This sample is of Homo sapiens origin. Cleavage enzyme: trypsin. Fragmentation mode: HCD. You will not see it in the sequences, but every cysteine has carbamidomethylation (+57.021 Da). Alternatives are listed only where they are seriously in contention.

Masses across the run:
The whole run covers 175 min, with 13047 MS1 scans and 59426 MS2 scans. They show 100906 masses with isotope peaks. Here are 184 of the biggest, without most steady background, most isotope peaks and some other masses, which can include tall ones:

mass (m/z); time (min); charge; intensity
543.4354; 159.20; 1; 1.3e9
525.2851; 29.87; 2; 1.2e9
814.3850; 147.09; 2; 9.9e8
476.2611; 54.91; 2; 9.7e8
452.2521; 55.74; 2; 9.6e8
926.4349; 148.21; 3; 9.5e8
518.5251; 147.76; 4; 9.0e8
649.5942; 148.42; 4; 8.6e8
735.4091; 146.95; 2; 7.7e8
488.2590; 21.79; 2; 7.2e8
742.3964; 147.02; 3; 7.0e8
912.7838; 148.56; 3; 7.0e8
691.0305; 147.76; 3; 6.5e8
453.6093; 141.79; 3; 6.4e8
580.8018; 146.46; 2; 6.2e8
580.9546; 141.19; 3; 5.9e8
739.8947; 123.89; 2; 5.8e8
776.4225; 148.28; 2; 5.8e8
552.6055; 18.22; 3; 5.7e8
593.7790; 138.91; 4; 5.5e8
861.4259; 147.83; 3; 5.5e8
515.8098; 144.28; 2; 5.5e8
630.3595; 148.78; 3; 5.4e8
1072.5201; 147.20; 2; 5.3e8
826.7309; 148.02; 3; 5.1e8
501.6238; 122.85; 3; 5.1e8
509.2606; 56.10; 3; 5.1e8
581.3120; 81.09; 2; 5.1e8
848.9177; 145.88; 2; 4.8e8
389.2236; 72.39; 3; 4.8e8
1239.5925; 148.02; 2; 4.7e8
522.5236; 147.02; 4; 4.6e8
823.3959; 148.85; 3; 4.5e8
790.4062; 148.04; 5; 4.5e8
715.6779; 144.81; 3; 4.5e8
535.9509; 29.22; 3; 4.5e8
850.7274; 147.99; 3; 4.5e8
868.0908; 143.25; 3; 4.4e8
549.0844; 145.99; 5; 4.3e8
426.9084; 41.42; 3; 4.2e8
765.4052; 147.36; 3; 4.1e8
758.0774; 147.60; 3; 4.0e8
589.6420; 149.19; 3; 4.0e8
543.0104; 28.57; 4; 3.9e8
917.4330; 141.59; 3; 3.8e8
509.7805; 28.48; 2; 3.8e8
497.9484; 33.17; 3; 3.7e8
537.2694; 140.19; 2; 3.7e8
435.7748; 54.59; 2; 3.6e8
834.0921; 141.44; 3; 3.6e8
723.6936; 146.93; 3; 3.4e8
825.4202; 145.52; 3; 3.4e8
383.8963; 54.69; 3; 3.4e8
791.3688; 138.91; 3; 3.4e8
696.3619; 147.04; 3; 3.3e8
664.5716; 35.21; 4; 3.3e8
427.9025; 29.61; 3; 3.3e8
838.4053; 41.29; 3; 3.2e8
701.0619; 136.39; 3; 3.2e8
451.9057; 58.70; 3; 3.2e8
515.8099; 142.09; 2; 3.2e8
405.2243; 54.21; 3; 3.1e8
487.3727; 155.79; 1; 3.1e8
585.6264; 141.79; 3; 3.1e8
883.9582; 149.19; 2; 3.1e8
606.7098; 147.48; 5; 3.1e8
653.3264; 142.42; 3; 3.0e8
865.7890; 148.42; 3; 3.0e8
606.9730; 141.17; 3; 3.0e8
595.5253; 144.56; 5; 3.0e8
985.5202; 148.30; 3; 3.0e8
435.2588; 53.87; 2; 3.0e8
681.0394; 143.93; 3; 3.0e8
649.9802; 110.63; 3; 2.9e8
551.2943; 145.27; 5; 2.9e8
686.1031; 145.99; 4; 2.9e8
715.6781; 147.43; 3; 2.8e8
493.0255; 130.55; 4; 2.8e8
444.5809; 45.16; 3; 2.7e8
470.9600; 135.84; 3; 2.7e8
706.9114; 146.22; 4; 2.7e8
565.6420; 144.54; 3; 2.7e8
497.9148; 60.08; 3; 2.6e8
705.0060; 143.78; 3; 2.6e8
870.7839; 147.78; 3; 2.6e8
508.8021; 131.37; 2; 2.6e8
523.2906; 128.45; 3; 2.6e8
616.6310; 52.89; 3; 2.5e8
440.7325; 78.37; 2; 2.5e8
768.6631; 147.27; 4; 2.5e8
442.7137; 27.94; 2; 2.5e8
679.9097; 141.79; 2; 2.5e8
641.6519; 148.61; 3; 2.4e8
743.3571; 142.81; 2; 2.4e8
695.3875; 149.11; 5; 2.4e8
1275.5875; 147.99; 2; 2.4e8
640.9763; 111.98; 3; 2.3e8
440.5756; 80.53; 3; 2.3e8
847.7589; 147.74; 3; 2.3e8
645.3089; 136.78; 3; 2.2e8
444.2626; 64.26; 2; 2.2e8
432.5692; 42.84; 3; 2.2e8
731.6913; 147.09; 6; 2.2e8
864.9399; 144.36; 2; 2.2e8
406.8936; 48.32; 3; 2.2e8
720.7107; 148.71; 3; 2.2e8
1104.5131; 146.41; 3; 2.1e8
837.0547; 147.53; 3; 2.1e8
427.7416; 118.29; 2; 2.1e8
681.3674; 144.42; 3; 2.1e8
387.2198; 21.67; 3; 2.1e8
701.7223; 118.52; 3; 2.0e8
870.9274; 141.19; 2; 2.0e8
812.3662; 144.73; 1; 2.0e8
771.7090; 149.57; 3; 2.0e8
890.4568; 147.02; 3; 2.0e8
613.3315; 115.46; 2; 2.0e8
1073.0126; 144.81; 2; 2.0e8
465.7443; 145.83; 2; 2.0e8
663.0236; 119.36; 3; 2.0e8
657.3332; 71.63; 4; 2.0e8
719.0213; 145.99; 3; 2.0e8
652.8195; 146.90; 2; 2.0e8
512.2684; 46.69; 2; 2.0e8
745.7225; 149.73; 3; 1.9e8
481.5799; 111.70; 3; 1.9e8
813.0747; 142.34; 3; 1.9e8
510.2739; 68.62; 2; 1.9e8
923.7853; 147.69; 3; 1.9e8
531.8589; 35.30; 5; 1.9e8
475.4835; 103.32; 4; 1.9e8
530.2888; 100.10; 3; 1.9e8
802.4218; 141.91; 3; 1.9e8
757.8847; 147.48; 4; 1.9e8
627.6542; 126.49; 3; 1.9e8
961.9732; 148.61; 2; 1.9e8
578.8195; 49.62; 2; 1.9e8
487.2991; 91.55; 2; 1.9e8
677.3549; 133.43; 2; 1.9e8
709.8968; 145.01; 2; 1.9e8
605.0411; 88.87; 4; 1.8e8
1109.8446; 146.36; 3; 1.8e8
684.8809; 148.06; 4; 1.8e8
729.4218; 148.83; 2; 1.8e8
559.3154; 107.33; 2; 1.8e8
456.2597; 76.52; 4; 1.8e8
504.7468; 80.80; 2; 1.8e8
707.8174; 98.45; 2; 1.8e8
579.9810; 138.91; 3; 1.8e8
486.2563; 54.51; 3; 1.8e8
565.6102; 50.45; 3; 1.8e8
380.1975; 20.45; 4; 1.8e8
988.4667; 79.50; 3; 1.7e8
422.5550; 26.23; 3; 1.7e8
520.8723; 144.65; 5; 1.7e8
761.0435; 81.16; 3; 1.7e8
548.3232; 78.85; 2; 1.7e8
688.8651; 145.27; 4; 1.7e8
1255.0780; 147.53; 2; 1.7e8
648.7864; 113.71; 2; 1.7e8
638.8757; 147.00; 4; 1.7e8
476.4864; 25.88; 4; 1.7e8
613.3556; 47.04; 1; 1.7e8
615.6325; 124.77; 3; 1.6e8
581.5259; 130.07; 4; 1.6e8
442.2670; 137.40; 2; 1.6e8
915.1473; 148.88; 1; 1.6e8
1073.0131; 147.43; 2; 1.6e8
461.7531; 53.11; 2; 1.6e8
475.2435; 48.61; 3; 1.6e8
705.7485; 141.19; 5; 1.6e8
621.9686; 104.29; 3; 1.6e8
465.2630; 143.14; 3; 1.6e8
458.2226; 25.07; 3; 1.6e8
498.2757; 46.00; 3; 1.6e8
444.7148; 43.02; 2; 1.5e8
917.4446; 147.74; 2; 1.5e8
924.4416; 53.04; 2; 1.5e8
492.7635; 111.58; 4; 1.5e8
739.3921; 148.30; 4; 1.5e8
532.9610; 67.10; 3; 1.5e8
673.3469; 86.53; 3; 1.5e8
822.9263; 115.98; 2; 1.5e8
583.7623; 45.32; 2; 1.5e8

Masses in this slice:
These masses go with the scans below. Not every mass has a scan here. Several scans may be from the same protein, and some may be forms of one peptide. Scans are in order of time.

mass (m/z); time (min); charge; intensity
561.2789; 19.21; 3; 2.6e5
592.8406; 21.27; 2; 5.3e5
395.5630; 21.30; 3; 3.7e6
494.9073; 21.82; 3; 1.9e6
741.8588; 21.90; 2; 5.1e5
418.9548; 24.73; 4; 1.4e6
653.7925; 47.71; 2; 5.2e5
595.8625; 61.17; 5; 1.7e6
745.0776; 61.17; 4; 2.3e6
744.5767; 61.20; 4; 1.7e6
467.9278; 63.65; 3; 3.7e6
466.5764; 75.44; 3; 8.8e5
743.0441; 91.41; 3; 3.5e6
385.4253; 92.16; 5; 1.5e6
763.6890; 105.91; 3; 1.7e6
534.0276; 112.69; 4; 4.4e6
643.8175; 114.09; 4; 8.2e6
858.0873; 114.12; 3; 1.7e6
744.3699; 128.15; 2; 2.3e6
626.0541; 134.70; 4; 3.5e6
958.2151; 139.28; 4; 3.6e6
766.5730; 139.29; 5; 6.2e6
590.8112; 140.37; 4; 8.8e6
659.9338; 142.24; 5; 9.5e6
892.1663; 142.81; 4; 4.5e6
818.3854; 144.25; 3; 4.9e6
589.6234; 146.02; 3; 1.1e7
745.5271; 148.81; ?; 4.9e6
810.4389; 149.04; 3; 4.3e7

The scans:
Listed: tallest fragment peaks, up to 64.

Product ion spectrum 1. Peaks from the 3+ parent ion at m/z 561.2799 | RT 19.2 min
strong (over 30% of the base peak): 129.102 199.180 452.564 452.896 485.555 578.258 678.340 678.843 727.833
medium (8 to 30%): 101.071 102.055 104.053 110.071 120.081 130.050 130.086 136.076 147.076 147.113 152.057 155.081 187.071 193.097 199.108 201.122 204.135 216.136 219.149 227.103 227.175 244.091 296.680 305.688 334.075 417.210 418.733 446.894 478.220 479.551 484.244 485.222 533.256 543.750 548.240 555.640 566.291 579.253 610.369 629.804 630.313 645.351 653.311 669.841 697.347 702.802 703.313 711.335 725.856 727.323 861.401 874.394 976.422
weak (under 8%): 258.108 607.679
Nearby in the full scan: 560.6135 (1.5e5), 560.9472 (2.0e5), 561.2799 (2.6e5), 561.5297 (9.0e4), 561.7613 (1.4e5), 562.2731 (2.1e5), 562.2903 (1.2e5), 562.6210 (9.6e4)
Sequences that fit: no confident match

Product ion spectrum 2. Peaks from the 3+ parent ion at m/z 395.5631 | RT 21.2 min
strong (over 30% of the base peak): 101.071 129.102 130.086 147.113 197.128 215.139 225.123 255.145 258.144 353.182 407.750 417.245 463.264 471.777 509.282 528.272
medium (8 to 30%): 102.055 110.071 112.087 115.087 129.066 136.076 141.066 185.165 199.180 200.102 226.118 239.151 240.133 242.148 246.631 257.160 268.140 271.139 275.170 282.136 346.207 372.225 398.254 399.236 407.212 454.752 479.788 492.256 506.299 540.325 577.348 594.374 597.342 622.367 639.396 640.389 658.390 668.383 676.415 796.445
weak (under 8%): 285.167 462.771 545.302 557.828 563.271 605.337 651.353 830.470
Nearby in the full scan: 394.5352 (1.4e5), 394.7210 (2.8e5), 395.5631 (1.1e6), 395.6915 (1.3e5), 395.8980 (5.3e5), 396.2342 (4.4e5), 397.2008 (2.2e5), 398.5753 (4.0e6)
Sequences that fit:
1. ELQRLQAAQK | 0.99
Protein: Kinesin-like protein KIF21A (KIF21A, Q7Z4S6)
Explained peaks: 101.071 = Imm-Q, 102.055 = a1, 112.087 = Imm-R-NH3, 129.102 = y1-H2O, 130.086 = y1-NH3, 147.113 = y1, 200.102 = int. QA, 215.139 = a2, 225.123 = b2-H2O, 242.148 = int. LQ, 255.145 = b4-H2O²⁺, 257.160 = y2-H2O, 258.144 = y2-NH3, 271.139 = int. QAA, 275.170 = y2, 285.167 = int. QR, 346.207 = y3, 353.182 = b3-H2O, 399.236 = y7-NH3²⁺, 407.750 = y7²⁺, 417.245 = y4, 463.264 = y8-NH3²⁺, 471.777 = y8²⁺, 509.282 = b4-H2O, 528.272 = y5-NH3, 545.302 = y5, 622.367 = b5-H2O, 658.390 = y6

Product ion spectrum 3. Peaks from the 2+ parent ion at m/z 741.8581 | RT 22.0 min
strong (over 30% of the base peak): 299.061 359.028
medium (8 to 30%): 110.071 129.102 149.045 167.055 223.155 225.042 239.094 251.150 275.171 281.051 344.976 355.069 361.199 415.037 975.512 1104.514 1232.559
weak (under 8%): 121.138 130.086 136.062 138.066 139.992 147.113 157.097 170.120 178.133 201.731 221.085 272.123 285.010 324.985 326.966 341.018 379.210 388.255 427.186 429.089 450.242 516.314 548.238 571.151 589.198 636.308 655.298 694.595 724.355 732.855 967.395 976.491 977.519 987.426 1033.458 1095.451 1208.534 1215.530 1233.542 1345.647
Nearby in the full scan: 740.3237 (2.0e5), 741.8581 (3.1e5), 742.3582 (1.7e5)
Sequences that fit:
1. HPASDSEIEELQK | 0.90
Protein: Protein IWS1 homolog (IWS1, Q96ST2)
Explained peaks: 110.071 = Imm-H, 129.102 = y1-H2O, 130.086 = y1-NH3, 147.113 = y1, 275.171 = y2, 388.255 = y3, 548.238 = b10²⁺, 732.855 = prec-H2O²⁺, 975.512 = y8, 1095.451 = b10, 1208.534 = b11, 1345.647 = y12

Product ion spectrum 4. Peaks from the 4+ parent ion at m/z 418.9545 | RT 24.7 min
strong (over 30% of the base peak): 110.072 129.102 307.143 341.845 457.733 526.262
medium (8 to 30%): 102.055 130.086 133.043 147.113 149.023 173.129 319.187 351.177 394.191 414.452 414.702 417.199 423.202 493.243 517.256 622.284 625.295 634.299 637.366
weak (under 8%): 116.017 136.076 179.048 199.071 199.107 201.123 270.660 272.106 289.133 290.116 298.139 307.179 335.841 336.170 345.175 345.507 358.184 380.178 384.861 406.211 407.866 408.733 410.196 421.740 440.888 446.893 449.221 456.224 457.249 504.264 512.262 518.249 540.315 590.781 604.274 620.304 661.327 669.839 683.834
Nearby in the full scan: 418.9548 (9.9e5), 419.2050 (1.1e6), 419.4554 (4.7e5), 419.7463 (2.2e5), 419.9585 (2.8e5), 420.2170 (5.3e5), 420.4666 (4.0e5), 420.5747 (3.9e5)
Sequences that fit:
1. RSNVRWDHESVCK | 0.99
Protein: Luc7-like protein 3 (LUC7L3, O95232)
Explained peaks: 102.055 = Imm-E, 110.072 = Imm-H, 129.102 = y1-H2O, 130.086 = y1-NH3, 133.043 = Imm-C(cam), 147.113 = y1, 289.133 = y2-H2O, 290.116 = y2-NH3, 307.143 = y2, 307.179 = b5²⁺, 351.177 = b8³⁺, 358.184 = b3, 380.178 = y6²⁺, 394.191 = b9³⁺, 406.211 = y3, 414.452 = prec-H2O⁴⁺, 414.702 = prec-NH3⁴⁺, 423.202 = b10³⁺, 449.221 = b7-NH3²⁺, 456.224 = b11³⁺, 457.249 = b4, 457.733 = b7²⁺, 493.243 = y4, 517.256 = b8-H2O²⁺, 526.262 = b8²⁺, 590.781 = b9²⁺, 604.274 = y5-H2O, 622.284 = y5, 625.295 = b10-H2O²⁺, 634.299 = b10²⁺, 683.834 = b11²⁺

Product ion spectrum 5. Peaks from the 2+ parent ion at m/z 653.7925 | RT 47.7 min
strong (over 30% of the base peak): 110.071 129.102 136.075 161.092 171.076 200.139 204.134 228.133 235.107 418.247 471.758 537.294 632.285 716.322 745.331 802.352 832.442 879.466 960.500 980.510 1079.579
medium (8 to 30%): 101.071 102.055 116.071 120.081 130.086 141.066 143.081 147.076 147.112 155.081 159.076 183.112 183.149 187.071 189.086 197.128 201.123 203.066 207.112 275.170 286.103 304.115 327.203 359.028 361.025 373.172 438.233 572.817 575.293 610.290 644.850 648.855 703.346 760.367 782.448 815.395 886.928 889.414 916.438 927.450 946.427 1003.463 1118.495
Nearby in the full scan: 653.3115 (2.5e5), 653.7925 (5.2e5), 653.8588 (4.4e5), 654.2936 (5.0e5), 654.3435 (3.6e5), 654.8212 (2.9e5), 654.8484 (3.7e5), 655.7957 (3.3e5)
Sequences that fit:
1. TSDSTVYDYAGK | 0.99
Protein: Cytochrome c oxidase subunit 7A2-like, mitochondrial (COX7A2L, O14548)
Explained peaks: 129.102 = y1-H2O, 130.086 = y1-NH3, 136.075 = Imm-Y, 147.112 = y1, 161.092 = a2, 171.076 = b2-H2O, 189.086 = b2, 204.134 = y2, 275.170 = y3, 286.103 = b3-H2O, 304.115 = b3, 438.233 = y4, 716.322 = y6, 815.395 = y7, 916.438 = y8, 1003.463 = y9, 1118.495 = y10

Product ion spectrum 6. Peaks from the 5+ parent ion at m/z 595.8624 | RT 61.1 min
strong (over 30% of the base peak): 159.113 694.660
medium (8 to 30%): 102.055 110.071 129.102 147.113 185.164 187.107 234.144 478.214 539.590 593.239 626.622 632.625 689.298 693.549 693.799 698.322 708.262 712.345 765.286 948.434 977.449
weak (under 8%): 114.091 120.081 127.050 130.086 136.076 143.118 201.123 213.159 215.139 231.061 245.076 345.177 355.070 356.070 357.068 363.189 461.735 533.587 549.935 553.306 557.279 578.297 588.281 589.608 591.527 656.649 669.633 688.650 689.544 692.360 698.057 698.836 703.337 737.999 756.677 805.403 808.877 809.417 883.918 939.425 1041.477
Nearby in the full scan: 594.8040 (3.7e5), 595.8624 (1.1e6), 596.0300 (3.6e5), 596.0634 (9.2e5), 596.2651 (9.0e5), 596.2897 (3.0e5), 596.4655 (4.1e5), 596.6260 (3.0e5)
Sequences that fit:
1. SVEEELHQRGHVAHLEDDEGDDDESK | 0.90
Protein: Mitogen-activated protein kinase kinase kinase kinase 3 (MAP4K3, Q8IVH8)
Explained peaks: 102.055 = Imm-E, 110.071 = Imm-H, 129.102 = y1-H2O, 130.086 = y1-NH3, 147.113 = y1, 159.113 = a2, 187.107 = b2, 231.061 = int. DD, 234.144 = y2, 245.076 = int. ED, 345.177 = y3-H2O, 363.189 = y3, 478.214 = y4, 593.239 = y5, 694.660 = b18³⁺, 708.262 = y6, 756.677 = b20³⁺, 765.286 = y7, 805.403 = b14²⁺, 1041.477 = b18²⁺

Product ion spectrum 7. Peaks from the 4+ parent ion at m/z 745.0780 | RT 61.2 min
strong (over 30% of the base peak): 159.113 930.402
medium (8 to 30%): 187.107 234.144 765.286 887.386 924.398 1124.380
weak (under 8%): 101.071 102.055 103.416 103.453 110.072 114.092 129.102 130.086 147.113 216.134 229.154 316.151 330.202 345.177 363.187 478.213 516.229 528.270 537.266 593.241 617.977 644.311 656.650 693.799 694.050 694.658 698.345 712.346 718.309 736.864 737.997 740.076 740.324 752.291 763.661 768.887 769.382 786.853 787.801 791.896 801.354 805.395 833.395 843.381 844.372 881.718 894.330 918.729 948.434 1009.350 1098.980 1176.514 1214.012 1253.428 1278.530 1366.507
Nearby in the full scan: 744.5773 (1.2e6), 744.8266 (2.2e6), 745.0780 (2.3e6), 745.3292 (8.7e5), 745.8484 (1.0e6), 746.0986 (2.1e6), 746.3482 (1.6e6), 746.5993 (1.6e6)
Sequences that fit:
1. SVEEELHQRGHVAHLEDDEGDDDESK isolated at M+2 | 0.99
Protein: Mitogen-activated protein kinase kinase kinase kinase 3 (MAP4K3, Q8IVH8)
Explained peaks: 101.071 = Imm-Q, 102.055 = Imm-E, 110.072 = Imm-H, 129.102 = y1-H2O, 130.086 = y1-NH3, 147.113 = y1, 159.113 = a2, 187.107 = b2, 216.134 = y2-H2O, 234.144 = y2, 316.151 = b3, 345.177 = y3-H2O, 363.187 = y3, 478.213 = y4, 537.266 = b14³⁺, 593.241 = y5, 617.977 = b16³⁺, 694.658 = b18³⁺, 736.864 = b13²⁺, 740.076 = prec-H2O⁴⁺, 740.324 = prec-NH3⁴⁺, 752.291 = y13²⁺, 763.661 = y20³⁺, 765.286 = y7, 787.801 = y14²⁺, 801.354 = y21³⁺, 805.395 = b14²⁺, 844.372 = y22³⁺, 887.386 = y23³⁺, 894.330 = y8, 930.402 = y24³⁺, 1009.350 = y9, 1124.380 = y10, 1253.428 = y11, 1366.507 = y12

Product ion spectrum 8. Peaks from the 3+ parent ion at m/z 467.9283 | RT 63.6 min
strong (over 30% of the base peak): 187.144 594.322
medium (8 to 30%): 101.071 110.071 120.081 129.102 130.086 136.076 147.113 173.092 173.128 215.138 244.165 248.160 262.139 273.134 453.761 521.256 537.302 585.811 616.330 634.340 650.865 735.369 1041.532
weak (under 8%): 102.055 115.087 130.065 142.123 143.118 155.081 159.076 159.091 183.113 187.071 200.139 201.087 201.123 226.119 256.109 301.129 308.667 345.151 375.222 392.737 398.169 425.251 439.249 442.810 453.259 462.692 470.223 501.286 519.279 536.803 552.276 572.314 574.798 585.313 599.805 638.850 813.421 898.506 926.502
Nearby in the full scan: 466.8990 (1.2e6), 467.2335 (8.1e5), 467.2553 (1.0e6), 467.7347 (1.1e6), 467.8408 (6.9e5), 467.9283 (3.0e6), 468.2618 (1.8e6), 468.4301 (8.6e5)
Sequences that fit:
1. TLNIRTSPGSLDK | 0.99
Protein: Ribosome-recycling factor, mitochondrial (MRRF, Q96E11)
Explained peaks: 129.102 = y1-H2O, 130.086 = y1-NH3, 147.113 = y1, 155.081 = int. PG, 173.128 = int. SL-CO, 183.113 = int. SL-H2O, 187.144 = a2, 201.123 = int. SL, 215.138 = b2, 262.139 = y2, 308.667 = y6²⁺, 375.222 = y3, 470.223 = int. PGSLD, 519.279 = y5, 537.302 = y10²⁺, 585.313 = y11-H2O²⁺, 585.811 = y11-NH3²⁺, 594.322 = y11²⁺, 616.330 = y6, 650.865 = y12²⁺

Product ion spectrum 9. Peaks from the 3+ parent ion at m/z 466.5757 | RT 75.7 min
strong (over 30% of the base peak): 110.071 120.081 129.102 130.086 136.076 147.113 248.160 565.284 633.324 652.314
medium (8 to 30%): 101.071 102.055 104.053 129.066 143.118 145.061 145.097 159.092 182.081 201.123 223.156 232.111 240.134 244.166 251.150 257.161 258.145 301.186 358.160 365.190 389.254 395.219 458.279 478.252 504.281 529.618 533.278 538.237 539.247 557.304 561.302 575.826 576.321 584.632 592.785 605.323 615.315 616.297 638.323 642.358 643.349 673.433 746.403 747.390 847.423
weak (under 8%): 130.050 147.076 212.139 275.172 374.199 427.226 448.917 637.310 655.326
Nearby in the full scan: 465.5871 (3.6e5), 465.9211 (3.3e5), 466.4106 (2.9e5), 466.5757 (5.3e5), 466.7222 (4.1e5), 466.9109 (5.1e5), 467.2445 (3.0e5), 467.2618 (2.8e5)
Sequences that fit:
1. KFLDEISSTETK | 0.99
Protein: Ras GTPase-activating protein 2 (RASA2, Q15283)
Explained peaks: 102.055 = Imm-E, 120.081 = Imm-F, 129.102 = y1-H2O, 130.086 = y1-NH3, 147.113 = y1, 248.160 = y2, 358.160 = int. LDE, 365.190 = b6-NH3²⁺, 374.199 = y7-H2O²⁺, 389.254 = b3, 478.252 = y4, 504.281 = b4, 565.284 = y5, 615.315 = b5-H2O, 616.297 = b5-NH3, 633.324 = b5, 652.314 = y6, 746.403 = b6, 747.390 = y7-H2O

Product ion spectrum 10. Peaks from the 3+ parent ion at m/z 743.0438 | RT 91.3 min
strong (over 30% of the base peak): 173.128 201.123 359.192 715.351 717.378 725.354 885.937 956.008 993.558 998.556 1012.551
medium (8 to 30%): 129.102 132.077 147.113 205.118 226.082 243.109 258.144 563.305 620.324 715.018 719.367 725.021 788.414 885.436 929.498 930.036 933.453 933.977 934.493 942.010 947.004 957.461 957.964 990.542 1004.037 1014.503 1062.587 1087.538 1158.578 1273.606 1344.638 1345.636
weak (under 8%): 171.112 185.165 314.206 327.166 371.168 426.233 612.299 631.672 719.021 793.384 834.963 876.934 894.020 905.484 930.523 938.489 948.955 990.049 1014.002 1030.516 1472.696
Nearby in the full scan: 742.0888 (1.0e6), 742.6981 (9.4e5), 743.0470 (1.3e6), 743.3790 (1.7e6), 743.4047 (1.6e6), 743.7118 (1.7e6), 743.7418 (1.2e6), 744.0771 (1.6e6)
Sequences that fit:
1. SIIGSPSLQADAGGGGAAPGPPRHG | 0.99
Protein: Isoform 2 of Ras/Rap GTPase-activating protein SynGAP (SYNGAP1, Q96PV0-2)
Explained peaks: 173.128 = a2, 201.123 = b2, 243.109 = int. AGGG, 258.144 = int. IGS, 314.206 = b3, 359.192 = y7²⁺, 426.233 = int. PSLQ, 563.305 = y5, 612.299 = int. PSLQAD, 620.324 = y6, 717.378 = y7, 788.414 = y8, 885.436 = y20²⁺, 885.937 = y20²⁺ 13C, 948.955 = y22-NH3²⁺, 957.461 = y22²⁺, 1014.002 = y23²⁺, 1030.516 = y12, 1087.538 = y13, 1158.578 = y14, 1273.606 = y15, 1344.638 = y16, 1345.636 = y16 13C, 1472.696 = y17

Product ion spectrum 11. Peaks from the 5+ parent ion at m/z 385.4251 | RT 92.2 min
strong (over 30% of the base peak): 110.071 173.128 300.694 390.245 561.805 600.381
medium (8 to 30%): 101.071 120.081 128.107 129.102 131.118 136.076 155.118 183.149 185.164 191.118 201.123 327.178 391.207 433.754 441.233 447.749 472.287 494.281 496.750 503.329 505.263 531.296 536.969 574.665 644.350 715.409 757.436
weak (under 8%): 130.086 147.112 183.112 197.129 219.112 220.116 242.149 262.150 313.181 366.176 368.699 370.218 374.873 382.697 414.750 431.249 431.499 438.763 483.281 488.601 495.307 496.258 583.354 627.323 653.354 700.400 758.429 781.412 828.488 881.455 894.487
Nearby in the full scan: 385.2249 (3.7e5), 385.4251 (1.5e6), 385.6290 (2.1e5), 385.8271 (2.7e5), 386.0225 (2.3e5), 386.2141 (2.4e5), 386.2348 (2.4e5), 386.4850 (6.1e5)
Sequences that fit:
1. TVLQYRPVHIDPISRK isolated at M+1 | 0.99
Protein: RNA-binding protein 12B (RBM12B, Q8IXT5)
Explained peaks: 101.071 = Imm-Q, 110.071 = Imm-H, 129.102 = y1-H2O, 130.086 = y1-NH3, 136.076 = Imm-Y, 147.112 = y1, 173.128 = a2, 183.112 = b2-H2O, 197.129 = int. PV, 201.123 = b2, 242.149 = int. LQ, 300.694 = y5²⁺, 366.176 = int. HID, 390.245 = y3, 414.750 = y7²⁺, 483.281 = y8²⁺, 494.281 = y12³⁺, 503.329 = y4, 536.969 = y13³⁺, 574.665 = y14³⁺, 583.354 = y5-NH3, 600.381 = y5, 653.354 = b11-NH3²⁺, 715.409 = y6, 828.488 = y7

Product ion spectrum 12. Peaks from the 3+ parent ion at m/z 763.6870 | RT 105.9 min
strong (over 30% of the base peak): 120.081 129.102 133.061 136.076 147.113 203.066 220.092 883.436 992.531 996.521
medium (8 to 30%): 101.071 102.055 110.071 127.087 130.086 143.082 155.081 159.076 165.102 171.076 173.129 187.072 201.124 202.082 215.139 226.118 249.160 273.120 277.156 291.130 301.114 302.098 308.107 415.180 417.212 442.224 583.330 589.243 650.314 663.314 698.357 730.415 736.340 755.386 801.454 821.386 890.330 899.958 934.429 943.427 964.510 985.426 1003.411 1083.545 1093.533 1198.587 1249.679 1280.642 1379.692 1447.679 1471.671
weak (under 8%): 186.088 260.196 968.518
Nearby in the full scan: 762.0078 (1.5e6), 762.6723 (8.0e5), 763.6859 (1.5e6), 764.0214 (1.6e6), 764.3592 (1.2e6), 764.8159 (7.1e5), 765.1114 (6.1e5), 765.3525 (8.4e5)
Sequences that fit:
1. ARNLQDGQISDTGDLGEDIASN | 0.99
Protein: Kinesin-like protein KIF21A (KIF21A, Q7Z4S6)
Explained peaks: 101.071 = Imm-Q, 102.055 = Imm-E, 133.061 = y1, 159.076 = int. TG, 173.129 = int. IS-CO, 186.088 = int. GQ, 187.072 = int. GE, 201.124 = int. IS, 202.082 = y2-H2O, 203.066 = y2-NH3, 220.092 = y2, 273.120 = y3-H2O, 291.130 = y3, 301.114 = int. QDG, 302.098 = int. GED, 415.180 = int. DLGE, 442.224 = b8²⁺, 583.330 = b5, 650.314 = b12²⁺, 698.357 = b6, 736.340 = b14²⁺, 755.386 = b7, 821.386 = b16²⁺, 883.436 = b8, 934.429 = b18-H2O²⁺, 943.427 = b18²⁺, 996.521 = b9, 1083.545 = b10, 1198.587 = b11, 1471.671 = b14

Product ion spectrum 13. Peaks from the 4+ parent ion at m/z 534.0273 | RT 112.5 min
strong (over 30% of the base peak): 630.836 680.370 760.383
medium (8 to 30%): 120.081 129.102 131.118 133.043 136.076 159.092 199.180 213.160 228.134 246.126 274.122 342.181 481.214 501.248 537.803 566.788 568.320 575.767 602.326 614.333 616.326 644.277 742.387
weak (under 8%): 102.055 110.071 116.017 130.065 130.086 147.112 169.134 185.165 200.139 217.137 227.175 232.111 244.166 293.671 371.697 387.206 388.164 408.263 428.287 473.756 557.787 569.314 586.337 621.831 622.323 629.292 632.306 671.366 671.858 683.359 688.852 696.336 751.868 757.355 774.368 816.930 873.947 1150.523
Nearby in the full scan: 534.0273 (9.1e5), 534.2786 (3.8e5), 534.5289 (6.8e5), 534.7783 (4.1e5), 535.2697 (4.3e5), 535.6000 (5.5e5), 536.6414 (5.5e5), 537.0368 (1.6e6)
Sequences that fit:
1. LCLNICVGESGDRLTRAAK | 0.99
Protein: Large ribosomal subunit protein uL5 (RPL11, P62913)
Explained peaks: 102.055 = Imm-E, 129.102 = y1-H2O, 130.086 = y1-NH3, 133.043 = Imm-C(cam), 147.112 = y1, 200.139 = y2-H2O, 228.134 = int. LN, 246.126 = a2, 274.122 = b2, 387.206 = b3, 388.164 = int. CLN, 408.263 = y7²⁺, 501.248 = b4, 537.803 = y10²⁺, 586.337 = a5, 602.326 = y11²⁺, 614.333 = b5, 621.831 = y12-H2O²⁺, 622.323 = y12-NH3²⁺, 630.836 = y12²⁺, 671.366 = y13-H2O²⁺, 671.858 = y13-NH3²⁺, 680.370 = y13²⁺, 751.868 = y14-NH3²⁺, 760.383 = y14²⁺, 774.368 = b6, 816.930 = y15²⁺, 873.947 = y16²⁺

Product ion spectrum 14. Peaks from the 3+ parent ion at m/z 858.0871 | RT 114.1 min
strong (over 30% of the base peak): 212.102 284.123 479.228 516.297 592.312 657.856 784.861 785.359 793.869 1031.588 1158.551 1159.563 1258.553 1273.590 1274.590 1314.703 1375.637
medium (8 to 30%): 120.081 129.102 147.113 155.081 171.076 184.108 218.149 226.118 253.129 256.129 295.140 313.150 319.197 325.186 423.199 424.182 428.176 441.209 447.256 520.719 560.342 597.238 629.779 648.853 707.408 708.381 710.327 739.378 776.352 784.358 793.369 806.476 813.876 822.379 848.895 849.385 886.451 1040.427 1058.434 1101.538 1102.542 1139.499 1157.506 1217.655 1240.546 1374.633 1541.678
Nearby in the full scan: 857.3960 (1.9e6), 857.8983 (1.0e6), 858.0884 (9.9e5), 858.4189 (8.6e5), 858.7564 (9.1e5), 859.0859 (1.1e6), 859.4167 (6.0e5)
Sequences that fit:
1. IEGCHICTSVTPGEPQVFLGKDK | 0.99
Protein: Kinesin-like protein KIF21A (KIF21A, Q7Z4S6)
Explained peaks: 120.081 = Imm-F, 129.102 = y1-H2O, 147.113 = y1, 256.129 = int. TPG, 284.123 = int. PGE, 325.186 = int. PQV, 447.256 = y4, 516.297 = y9²⁺, 520.719 = b9-H2O²⁺, 560.342 = y5, 597.238 = b5, 629.779 = b11²⁺, 648.853 = y12-H2O²⁺, 657.856 = y12²⁺, 707.408 = y6, 708.381 = y13²⁺, 710.327 = b6, 806.476 = y7, 1031.588 = y9, 1040.427 = b9-H2O, 1058.434 = b9, 1139.499 = b10-H2O, 1157.506 = b10, 1217.655 = y11, 1240.546 = b11-H2O, 1258.553 = b11, 1314.703 = y12, 1541.678 = b14

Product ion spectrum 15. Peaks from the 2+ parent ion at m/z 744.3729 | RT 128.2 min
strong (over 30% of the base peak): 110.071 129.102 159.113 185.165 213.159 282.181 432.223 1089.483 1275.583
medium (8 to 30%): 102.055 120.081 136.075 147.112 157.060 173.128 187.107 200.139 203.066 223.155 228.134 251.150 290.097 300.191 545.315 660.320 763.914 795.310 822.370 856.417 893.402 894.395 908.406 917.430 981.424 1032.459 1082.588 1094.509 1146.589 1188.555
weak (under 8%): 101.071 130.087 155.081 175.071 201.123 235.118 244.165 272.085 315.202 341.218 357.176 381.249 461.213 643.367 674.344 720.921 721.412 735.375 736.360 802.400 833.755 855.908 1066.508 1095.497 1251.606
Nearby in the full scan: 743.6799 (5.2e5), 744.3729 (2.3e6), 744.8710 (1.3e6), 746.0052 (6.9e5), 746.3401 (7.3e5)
Sequences that fit:
1. IVSVGDDQEIHIY | 0.99
Protein: Superkiller complex protein 8 (SKIC8, Q9GZS3)
Explained peaks: 101.071 = Imm-Q, 102.055 = Imm-E, 110.071 = Imm-H, 136.075 = Imm-Y, 159.113 = int. VS-CO, 185.165 = a2, 187.107 = int. VS, 213.159 = b2, 223.155 = int. IH-CO, 251.150 = int. IH, 282.181 = b3-H2O, 300.191 = b3, 381.249 = b4-H2O, 432.223 = y3, 674.344 = y5, 802.400 = y6, 917.430 = y7, 1032.459 = y8, 1089.483 = y9, 1188.555 = y10, 1275.583 = y11

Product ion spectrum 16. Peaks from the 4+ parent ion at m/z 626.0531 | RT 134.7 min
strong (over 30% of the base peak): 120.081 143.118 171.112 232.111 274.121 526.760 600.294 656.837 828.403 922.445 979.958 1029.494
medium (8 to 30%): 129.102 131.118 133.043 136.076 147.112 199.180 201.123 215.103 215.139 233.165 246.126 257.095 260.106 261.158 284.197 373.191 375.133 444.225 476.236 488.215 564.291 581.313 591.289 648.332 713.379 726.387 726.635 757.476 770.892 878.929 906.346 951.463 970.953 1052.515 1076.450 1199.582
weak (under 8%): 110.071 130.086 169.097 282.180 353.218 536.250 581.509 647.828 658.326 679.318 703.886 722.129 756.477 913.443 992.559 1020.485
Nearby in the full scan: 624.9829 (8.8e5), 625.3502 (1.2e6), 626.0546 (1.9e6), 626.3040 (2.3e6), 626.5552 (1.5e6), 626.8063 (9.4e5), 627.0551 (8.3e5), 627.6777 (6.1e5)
Sequences that fit:
1. AVLCVDSTDDLLFTGSKDRTCK | 0.99
Protein: Kinesin-like protein KIF21A (KIF21A, Q7Z4S6)
Explained peaks: 120.081 = Imm-F, 129.102 = y1-H2O, 130.086 = y1-NH3, 133.043 = Imm-C(cam), 143.118 = a2, 147.112 = y1, 171.112 = b2, 215.103 = int. VD, 232.111 = int. CV-CO, 233.165 = int. LF-CO, 246.126 = int. LC-CO, 260.106 = int. CV, 261.158 = int. LF, 274.121 = int. LC, 284.197 = b3, 373.191 = int. VLC, 375.133 = int. CVD, 444.225 = b4, 476.236 = y8²⁺, 488.215 = int. LCVD, 526.760 = y9²⁺, 564.291 = y4, 591.289 = y10-H2O²⁺, 600.294 = y10²⁺, 647.828 = y11-H2O²⁺, 648.332 = y11-H2O²⁺ 13C, 656.837 = y11²⁺, 658.326 = b6, 679.318 = y5, 713.379 = y12²⁺, 770.892 = y13²⁺, 828.403 = y14²⁺, 878.929 = y15²⁺, 913.443 = y16-H2O²⁺, 922.445 = y16²⁺, 951.463 = y8, 970.953 = y17-H2O²⁺, 979.958 = y17²⁺, 1020.485 = y18-H2O²⁺, 1029.494 = y18²⁺, 1052.515 = y9, 1076.450 = b10, 1199.582 = y10

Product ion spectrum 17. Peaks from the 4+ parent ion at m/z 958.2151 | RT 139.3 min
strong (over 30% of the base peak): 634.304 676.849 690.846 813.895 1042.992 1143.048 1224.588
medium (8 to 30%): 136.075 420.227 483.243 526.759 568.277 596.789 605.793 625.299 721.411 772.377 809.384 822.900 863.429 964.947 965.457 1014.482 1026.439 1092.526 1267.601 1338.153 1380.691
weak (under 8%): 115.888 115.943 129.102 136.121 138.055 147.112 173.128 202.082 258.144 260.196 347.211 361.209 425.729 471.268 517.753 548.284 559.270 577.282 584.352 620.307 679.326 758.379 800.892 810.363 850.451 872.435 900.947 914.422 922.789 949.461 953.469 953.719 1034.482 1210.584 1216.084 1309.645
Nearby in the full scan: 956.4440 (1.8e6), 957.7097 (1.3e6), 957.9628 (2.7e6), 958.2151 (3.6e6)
Sequences that fit:
1. SNIRIHEDSTGGIYTVGVTTRTVNTESEMMQCLK isolated at M+2 | 0.99
Protein: Kinesin-like protein KIF21A (KIF21A, Q7Z4S6)
Explained peaks: 129.102 = y1-H2O, 136.075 = Imm-Y, 147.112 = y1, 202.082 = b2, 258.144 = int. TVG, 260.196 = y2, 361.209 = b6²⁺, 420.227 = y3, 425.729 = b7²⁺, 471.268 = b4, 483.243 = b8²⁺, 517.753 = b9-H2O²⁺, 526.759 = b9²⁺, 548.284 = y4, 568.277 = b10-H2O²⁺, 577.282 = b10²⁺, 584.352 = b5, 596.789 = b11-H2O²⁺, 605.793 = b11²⁺, 625.299 = b12-H2O²⁺, 634.304 = b12²⁺, 679.326 = y5, 690.846 = b13²⁺, 721.411 = b6, 772.377 = b14²⁺, 810.363 = y6, 813.895 = b15-H2O²⁺, 822.900 = b15²⁺, 850.451 = b7, 863.429 = b16-H2O²⁺, 872.435 = b16²⁺, 900.947 = b17²⁺, 914.422 = y15²⁺, 964.947 = y16²⁺, 965.457 = y16²⁺ 13C, 1014.482 = y17²⁺, 1026.439 = y8, 1042.992 = y18²⁺, 1092.526 = y19²⁺, 1143.048 = y20²⁺, 1210.584 = b11, 1224.588 = y21²⁺, 1267.601 = b12, 1338.153 = y24²⁺, 1380.691 = b13

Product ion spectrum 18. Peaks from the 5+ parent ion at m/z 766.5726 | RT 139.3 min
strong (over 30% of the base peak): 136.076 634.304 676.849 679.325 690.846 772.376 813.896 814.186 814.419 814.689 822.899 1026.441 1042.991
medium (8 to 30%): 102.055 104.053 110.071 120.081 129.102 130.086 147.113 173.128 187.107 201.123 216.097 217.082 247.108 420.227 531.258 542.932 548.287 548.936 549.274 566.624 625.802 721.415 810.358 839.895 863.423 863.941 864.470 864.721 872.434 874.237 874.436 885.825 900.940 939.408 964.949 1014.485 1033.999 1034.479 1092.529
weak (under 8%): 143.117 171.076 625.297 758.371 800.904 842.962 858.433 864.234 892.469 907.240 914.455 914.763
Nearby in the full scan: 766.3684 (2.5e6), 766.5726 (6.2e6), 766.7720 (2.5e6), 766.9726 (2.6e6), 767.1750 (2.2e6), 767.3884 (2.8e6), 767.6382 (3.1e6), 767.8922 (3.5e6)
Sequences that fit:
1. SNIRIHEDSTGGIYTVGVTTRTVNTESEMMQCLK isolated at M+1 | 0.90
Protein: Kinesin-like protein KIF21A (KIF21A, Q7Z4S6)
Explained peaks: 102.055 = Imm-E, 104.053 = Imm-M, 110.071 = Imm-H, 129.102 = y1-H2O, 130.086 = y1-NH3, 136.076 = Imm-Y, 147.113 = y1, 173.128 = int. TV-CO, 201.123 = int. TV, 216.097 = int. NT, 217.082 = int. ES, 420.227 = y3, 531.258 = y4-NH3, 548.287 = y4, 548.936 = b15³⁺, 549.274 = b15³⁺ 13C, 625.297 = b12-H2O²⁺, 625.802 = b12-H2O²⁺ 13C, 634.304 = b12²⁺, 679.325 = y5, 690.846 = b13²⁺, 721.415 = b6, 772.376 = b14²⁺, 810.358 = y6, 813.896 = b15-H2O²⁺, 822.899 = b15²⁺, 863.423 = b16-H2O²⁺, 872.434 = b16²⁺, 900.940 = b17²⁺, 939.408 = y7, 964.949 = y16²⁺, 1014.485 = y17²⁺, 1026.441 = y8, 1034.479 = y18-NH3²⁺, 1042.991 = y18²⁺, 1092.529 = y19²⁺

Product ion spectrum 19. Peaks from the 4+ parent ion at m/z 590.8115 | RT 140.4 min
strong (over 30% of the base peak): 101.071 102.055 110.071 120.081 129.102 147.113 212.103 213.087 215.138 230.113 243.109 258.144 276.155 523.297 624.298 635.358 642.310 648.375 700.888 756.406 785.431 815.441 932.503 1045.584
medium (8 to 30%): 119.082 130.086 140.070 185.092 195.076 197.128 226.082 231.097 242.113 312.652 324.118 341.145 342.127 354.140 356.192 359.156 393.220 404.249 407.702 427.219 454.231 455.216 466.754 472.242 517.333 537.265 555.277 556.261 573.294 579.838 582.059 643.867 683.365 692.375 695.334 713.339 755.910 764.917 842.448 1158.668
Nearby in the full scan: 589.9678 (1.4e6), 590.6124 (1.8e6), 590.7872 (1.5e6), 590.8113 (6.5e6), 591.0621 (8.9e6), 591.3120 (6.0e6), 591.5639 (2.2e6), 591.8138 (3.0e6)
Sequences that fit:
1. QTEITSATQNQLLFHMLKEK | 0.99
Protein: Kinesin-like protein KIF21A (KIF21A, Q7Z4S6)
Explained peaks: 101.071 = a1, 102.055 = Imm-E, 110.071 = Imm-H, 120.081 = Imm-F, 129.102 = y1-H2O, 130.086 = y1-NH3, 147.113 = y1, 197.128 = int. IT-H2O, 212.103 = b2-H2O, 213.087 = b2-NH3, 215.138 = int. IT, 230.113 = b2, 231.097 = int. TE, 243.109 = int. QN, 258.144 = y2-H2O, 276.155 = y2, 341.145 = b3-H2O, 342.127 = b3-NH3, 356.192 = int. NQL, 359.156 = b3, 393.220 = y6²⁺, 404.249 = y3, 454.231 = b4-H2O, 455.216 = b4-NH3, 466.754 = y7²⁺, 472.242 = b4, 517.333 = y4, 523.297 = y8²⁺, 555.277 = b5-H2O, 556.261 = b5-NH3, 579.838 = y9²⁺, 635.358 = y10-NH3²⁺, 642.310 = b6-H2O, 643.867 = y10²⁺, 648.375 = y5, 692.375 = y11-NH3²⁺, 700.888 = y11²⁺, 713.339 = b7-H2O, 755.910 = y12-H2O²⁺, 756.406 = y12-NH3²⁺, 764.917 = y12²⁺, 785.431 = y6, 815.441 = y13²⁺, 842.448 = y14-NH3²⁺, 932.503 = y7, 1045.584 = y8, 1158.668 = y9

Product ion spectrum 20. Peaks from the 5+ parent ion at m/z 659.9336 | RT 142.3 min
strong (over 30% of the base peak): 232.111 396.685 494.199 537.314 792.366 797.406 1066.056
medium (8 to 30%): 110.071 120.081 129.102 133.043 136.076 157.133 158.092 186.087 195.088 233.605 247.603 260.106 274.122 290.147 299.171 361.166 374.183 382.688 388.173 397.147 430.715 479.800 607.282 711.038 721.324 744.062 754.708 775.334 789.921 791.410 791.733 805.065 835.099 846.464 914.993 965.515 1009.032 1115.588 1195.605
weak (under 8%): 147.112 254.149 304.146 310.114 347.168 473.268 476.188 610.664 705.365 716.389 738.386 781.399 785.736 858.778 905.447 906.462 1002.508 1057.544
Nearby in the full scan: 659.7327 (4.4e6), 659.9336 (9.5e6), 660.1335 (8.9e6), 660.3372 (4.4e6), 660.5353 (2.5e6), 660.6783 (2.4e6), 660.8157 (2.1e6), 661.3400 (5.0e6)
Sequences that fit:
1. GHDSPINAICVNSTHIFTAADDRTVRIWK isolated at M+1 | 0.99
Protein: Kinesin-like protein KIF21A (KIF21A, Q7Z4S6)
Explained peaks: 110.071 = Imm-H, 120.081 = Imm-F, 129.102 = y1-H2O, 133.043 = Imm-C(cam), 147.112 = y1, 158.092 = int. NA-CO, 186.087 = int. NA, 195.088 = b2, 232.111 = int. CV-CO, 247.603 = b5²⁺, 260.106 = int. CV, 274.122 = int. IC, 299.171 = int. INA, 304.146 = b6²⁺, 310.114 = b3, 361.166 = b7²⁺, 388.173 = b8-NH3²⁺, 396.685 = b8²⁺, 397.147 = b4, 476.188 = b5-H2O, 479.800 = y7²⁺, 494.199 = b5, 537.314 = y8²⁺, 607.282 = b6, 711.038 = y18³⁺, 716.389 = y12²⁺, 721.324 = b7, 744.062 = y19³⁺, 775.334 = b8-NH3, 789.921 = y13²⁺, 792.366 = b8, 797.406 = y20³⁺, 835.099 = y21³⁺, 846.464 = y14²⁺, 858.778 = y22³⁺, 905.447 = b9, 914.993 = y15²⁺, 965.515 = y16²⁺, 1009.032 = y17²⁺, 1057.544 = y18-NH3²⁺, 1066.056 = y18²⁺, 1115.588 = y19²⁺, 1195.605 = y20²⁺

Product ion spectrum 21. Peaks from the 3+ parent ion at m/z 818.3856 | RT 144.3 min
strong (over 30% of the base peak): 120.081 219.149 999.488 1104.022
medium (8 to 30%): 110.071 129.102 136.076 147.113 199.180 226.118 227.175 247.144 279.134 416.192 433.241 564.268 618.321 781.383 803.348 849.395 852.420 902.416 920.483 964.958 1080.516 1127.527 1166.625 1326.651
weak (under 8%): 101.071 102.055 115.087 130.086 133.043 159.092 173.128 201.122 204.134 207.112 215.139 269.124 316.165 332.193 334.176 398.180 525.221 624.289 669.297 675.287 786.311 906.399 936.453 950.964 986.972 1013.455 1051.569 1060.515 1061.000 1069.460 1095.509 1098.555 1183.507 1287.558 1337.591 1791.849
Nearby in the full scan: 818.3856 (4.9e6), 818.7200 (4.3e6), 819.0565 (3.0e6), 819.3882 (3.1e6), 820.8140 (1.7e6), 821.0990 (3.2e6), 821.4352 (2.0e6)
Sequences that fit:
1. LIEGCFEGYNATVFAYGQTGAGK | 0.99
Protein: Kinesin-like protein KIF21A (KIF21A, Q7Z4S6)
Explained peaks: 101.071 = Imm-Q, 102.055 = Imm-E, 120.081 = Imm-F, 129.102 = y1-H2O, 130.086 = y1-NH3, 133.043 = Imm-C(cam), 136.076 = Imm-Y, 147.113 = y1, 173.128 = int. TV-CO, 199.180 = a2, 201.122 = int. TV, 204.134 = y2, 219.149 = int. VF-CO, 227.175 = b2, 247.144 = int. VF, 332.193 = y4, 433.241 = y5, 618.321 = y7, 781.383 = y8, 852.420 = y9, 906.399 = b8, 999.488 = y10, 1069.460 = b9, 1098.555 = y11, 1183.507 = b10, 1337.591 = b12-H2O

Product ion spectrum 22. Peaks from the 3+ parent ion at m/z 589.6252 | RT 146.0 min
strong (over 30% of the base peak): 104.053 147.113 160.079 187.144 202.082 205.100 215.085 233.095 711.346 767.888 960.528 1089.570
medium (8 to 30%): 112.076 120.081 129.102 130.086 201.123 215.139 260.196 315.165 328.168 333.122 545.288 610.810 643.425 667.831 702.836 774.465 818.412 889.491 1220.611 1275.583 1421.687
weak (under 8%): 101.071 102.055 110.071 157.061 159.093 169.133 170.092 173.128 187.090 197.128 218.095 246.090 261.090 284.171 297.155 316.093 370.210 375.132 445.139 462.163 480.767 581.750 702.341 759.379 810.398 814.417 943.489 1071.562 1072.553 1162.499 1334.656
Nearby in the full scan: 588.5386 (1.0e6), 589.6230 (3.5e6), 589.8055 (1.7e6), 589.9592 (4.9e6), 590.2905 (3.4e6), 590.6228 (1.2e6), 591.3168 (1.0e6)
Sequences that fit:
1. MTISNMEADMNRLLK | 0.99
Protein: Kinesin-like protein KIF21A (KIF21A, Q7Z4S6)
Explained peaks: 102.055 = Imm-E, 104.053 = Imm-M, 129.102 = y1-H2O, 130.086 = y1-NH3, 147.113 = y1, 173.128 = int. IS-CO, 187.144 = y3²⁺, 197.128 = int. TI-H2O, 201.123 = int. IS, 202.082 = int. SN, 205.100 = a2, 215.085 = b2-H2O, 215.139 = int. TI, 218.095 = int. NM-CO, 233.095 = b2, 246.090 = int. NM, 260.196 = y2, 261.090 = int. ME, 297.155 = int. ISN-H2O, 315.165 = int. ISN, 328.168 = b3-H2O, 333.122 = int. SNM, 375.132 = int. NME, 462.163 = int. SNME, 480.767 = y8²⁺, 545.288 = y9²⁺, 610.810 = y10²⁺, 643.425 = y5, 667.831 = y11²⁺, 702.341 = y12-H2O²⁺, 702.836 = y12-NH3²⁺, 711.346 = y12²⁺, 759.379 = y13-NH3²⁺, 767.888 = y13²⁺, 774.465 = y6, 818.412 = y14²⁺, 889.491 = y7, 960.528 = y8, 1071.562 = y9-H2O, 1072.553 = y9-NH3, 1089.570 = y9, 1220.611 = y10, 1334.656 = y11, 1421.687 = y12

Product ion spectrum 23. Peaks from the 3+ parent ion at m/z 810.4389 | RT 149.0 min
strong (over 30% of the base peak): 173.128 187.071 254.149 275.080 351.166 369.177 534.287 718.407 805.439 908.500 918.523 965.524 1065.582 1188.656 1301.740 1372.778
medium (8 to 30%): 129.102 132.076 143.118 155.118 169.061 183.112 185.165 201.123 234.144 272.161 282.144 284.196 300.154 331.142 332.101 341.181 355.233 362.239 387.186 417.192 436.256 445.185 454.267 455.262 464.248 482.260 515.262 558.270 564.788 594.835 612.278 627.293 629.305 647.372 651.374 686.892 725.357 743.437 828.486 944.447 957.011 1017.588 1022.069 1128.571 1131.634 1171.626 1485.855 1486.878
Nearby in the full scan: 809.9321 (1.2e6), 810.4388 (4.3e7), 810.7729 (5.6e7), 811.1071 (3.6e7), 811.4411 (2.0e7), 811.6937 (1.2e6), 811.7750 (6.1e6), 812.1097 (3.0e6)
Sequences that fit:
1. EGISINCGLLALGNVISALGDKSK | 0.99
Protein: Kinesin-like protein KIF21A (KIF21A, Q7Z4S6)
Explained peaks: 129.102 = y1-H2O, 169.061 = b2-H2O, 173.128 = int. IS-CO, 183.112 = int. IS-H2O, 187.071 = b2, 201.123 = int. IS, 234.144 = y2, 272.161 = a3, 275.080 = int. NC, 282.144 = b3-H2O, 284.196 = int. GLL, 300.154 = b3, 331.142 = int. CGL, 332.101 = int. NCG, 355.233 = int. GLLA, 362.239 = y3, 369.177 = b4-H2O, 387.186 = b4, 445.185 = int. INCG, 482.260 = b5-H2O, 534.287 = y5, 594.835 = y12²⁺, 647.372 = y6, 651.374 = y13²⁺, 686.892 = y14²⁺, 718.407 = y7, 743.437 = y15²⁺, 805.439 = y8, 828.486 = y17²⁺, 908.500 = y18²⁺, 918.523 = y9, 944.447 = b9, 957.011 = y19-NH3²⁺, 965.524 = y19²⁺, 1017.588 = y10, 1022.069 = y20²⁺, 1065.582 = y21²⁺, 1128.571 = b11, 1131.634 = y11, 1171.626 = y12-NH3, 1188.656 = y12, 1301.740 = y13, 1372.778 = y14, 1485.855 = y15

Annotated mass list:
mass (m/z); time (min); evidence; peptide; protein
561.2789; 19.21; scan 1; unknown; -
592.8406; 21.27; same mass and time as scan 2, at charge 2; ELQRLQAAQK; KIF21A
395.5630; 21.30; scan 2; ELQRLQAAQK; KIF21A
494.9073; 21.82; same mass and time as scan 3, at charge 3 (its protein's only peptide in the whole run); HPASDSEIEELQK; IWS1 (rests on one peptide)
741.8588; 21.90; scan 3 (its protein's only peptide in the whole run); HPASDSEIEELQK; IWS1 (rests on one peptide)
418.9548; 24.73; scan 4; RSNVRWDHESVCK; LUC7L3
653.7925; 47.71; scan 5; TSDSTVYDYAGK; COX7A2L
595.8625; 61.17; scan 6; SVEEELHQRGHVAHLEDDEGDDDESK; MAP4K3
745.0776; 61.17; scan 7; SVEEELHQRGHVAHLEDDEGDDDESK isolated at M+2; MAP4K3
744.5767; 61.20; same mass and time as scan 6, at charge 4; SVEEELHQRGHVAHLEDDEGDDDESK; MAP4K3
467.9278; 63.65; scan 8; TLNIRTSPGSLDK; MRRF
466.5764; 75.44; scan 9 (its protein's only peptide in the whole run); KFLDEISSTETK; RASA2 (rests on one peptide)
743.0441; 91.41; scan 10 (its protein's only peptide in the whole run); SIIGSPSLQADAGGGGAAPGPPRHG; SYNGAP1 (rests on one peptide)
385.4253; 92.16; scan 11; TVLQYRPVHIDPISRK isolated at M+1; RBM12B
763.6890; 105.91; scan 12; ARNLQDGQISDTGDLGEDIASN; KIF21A
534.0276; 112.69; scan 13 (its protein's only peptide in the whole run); LCLNICVGESGDRLTRAAK; RPL11 (rests on one peptide)
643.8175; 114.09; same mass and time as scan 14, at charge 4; IEGCHICTSVTPGEPQVFLGKDK; KIF21A
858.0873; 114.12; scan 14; IEGCHICTSVTPGEPQVFLGKDK; KIF21A
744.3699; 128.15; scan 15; IVSVGDDQEIHIY; SKIC8
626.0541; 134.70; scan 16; AVLCVDSTDDLLFTGSKDRTCK; KIF21A
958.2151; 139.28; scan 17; SNIRIHEDSTGGIYTVGVTTRTVNTESEMMQCLK isolated at M+2; KIF21A
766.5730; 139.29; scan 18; SNIRIHEDSTGGIYTVGVTTRTVNTESEMMQCLK isolated at M+1; KIF21A
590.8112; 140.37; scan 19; QTEITSATQNQLLFHMLKEK; KIF21A
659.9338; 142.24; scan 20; GHDSPINAICVNSTHIFTAADDRTVRIWK isolated at M+1; KIF21A
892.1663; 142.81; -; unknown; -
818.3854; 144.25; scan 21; LIEGCFEGYNATVFAYGQTGAGK; KIF21A
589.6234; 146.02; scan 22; MTISNMEADMNRLLK; KIF21A
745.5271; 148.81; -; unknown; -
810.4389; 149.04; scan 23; EGISINCGLLALGNVISALGDKSK; KIF21A

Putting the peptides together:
- Scans 2, 12, 14, 16, 17, 18, 19, 20, 21, 22 and 23: 10 peptides of Kinesin-like protein KIF21A (KIF21A, Q7Z4S6). These scans cover residues 25-47, 72-94, 173-206, 293-316, 731-740, 938-952, 1071-1090, 1349-1370 and 1624-1674 of its 1674 residues.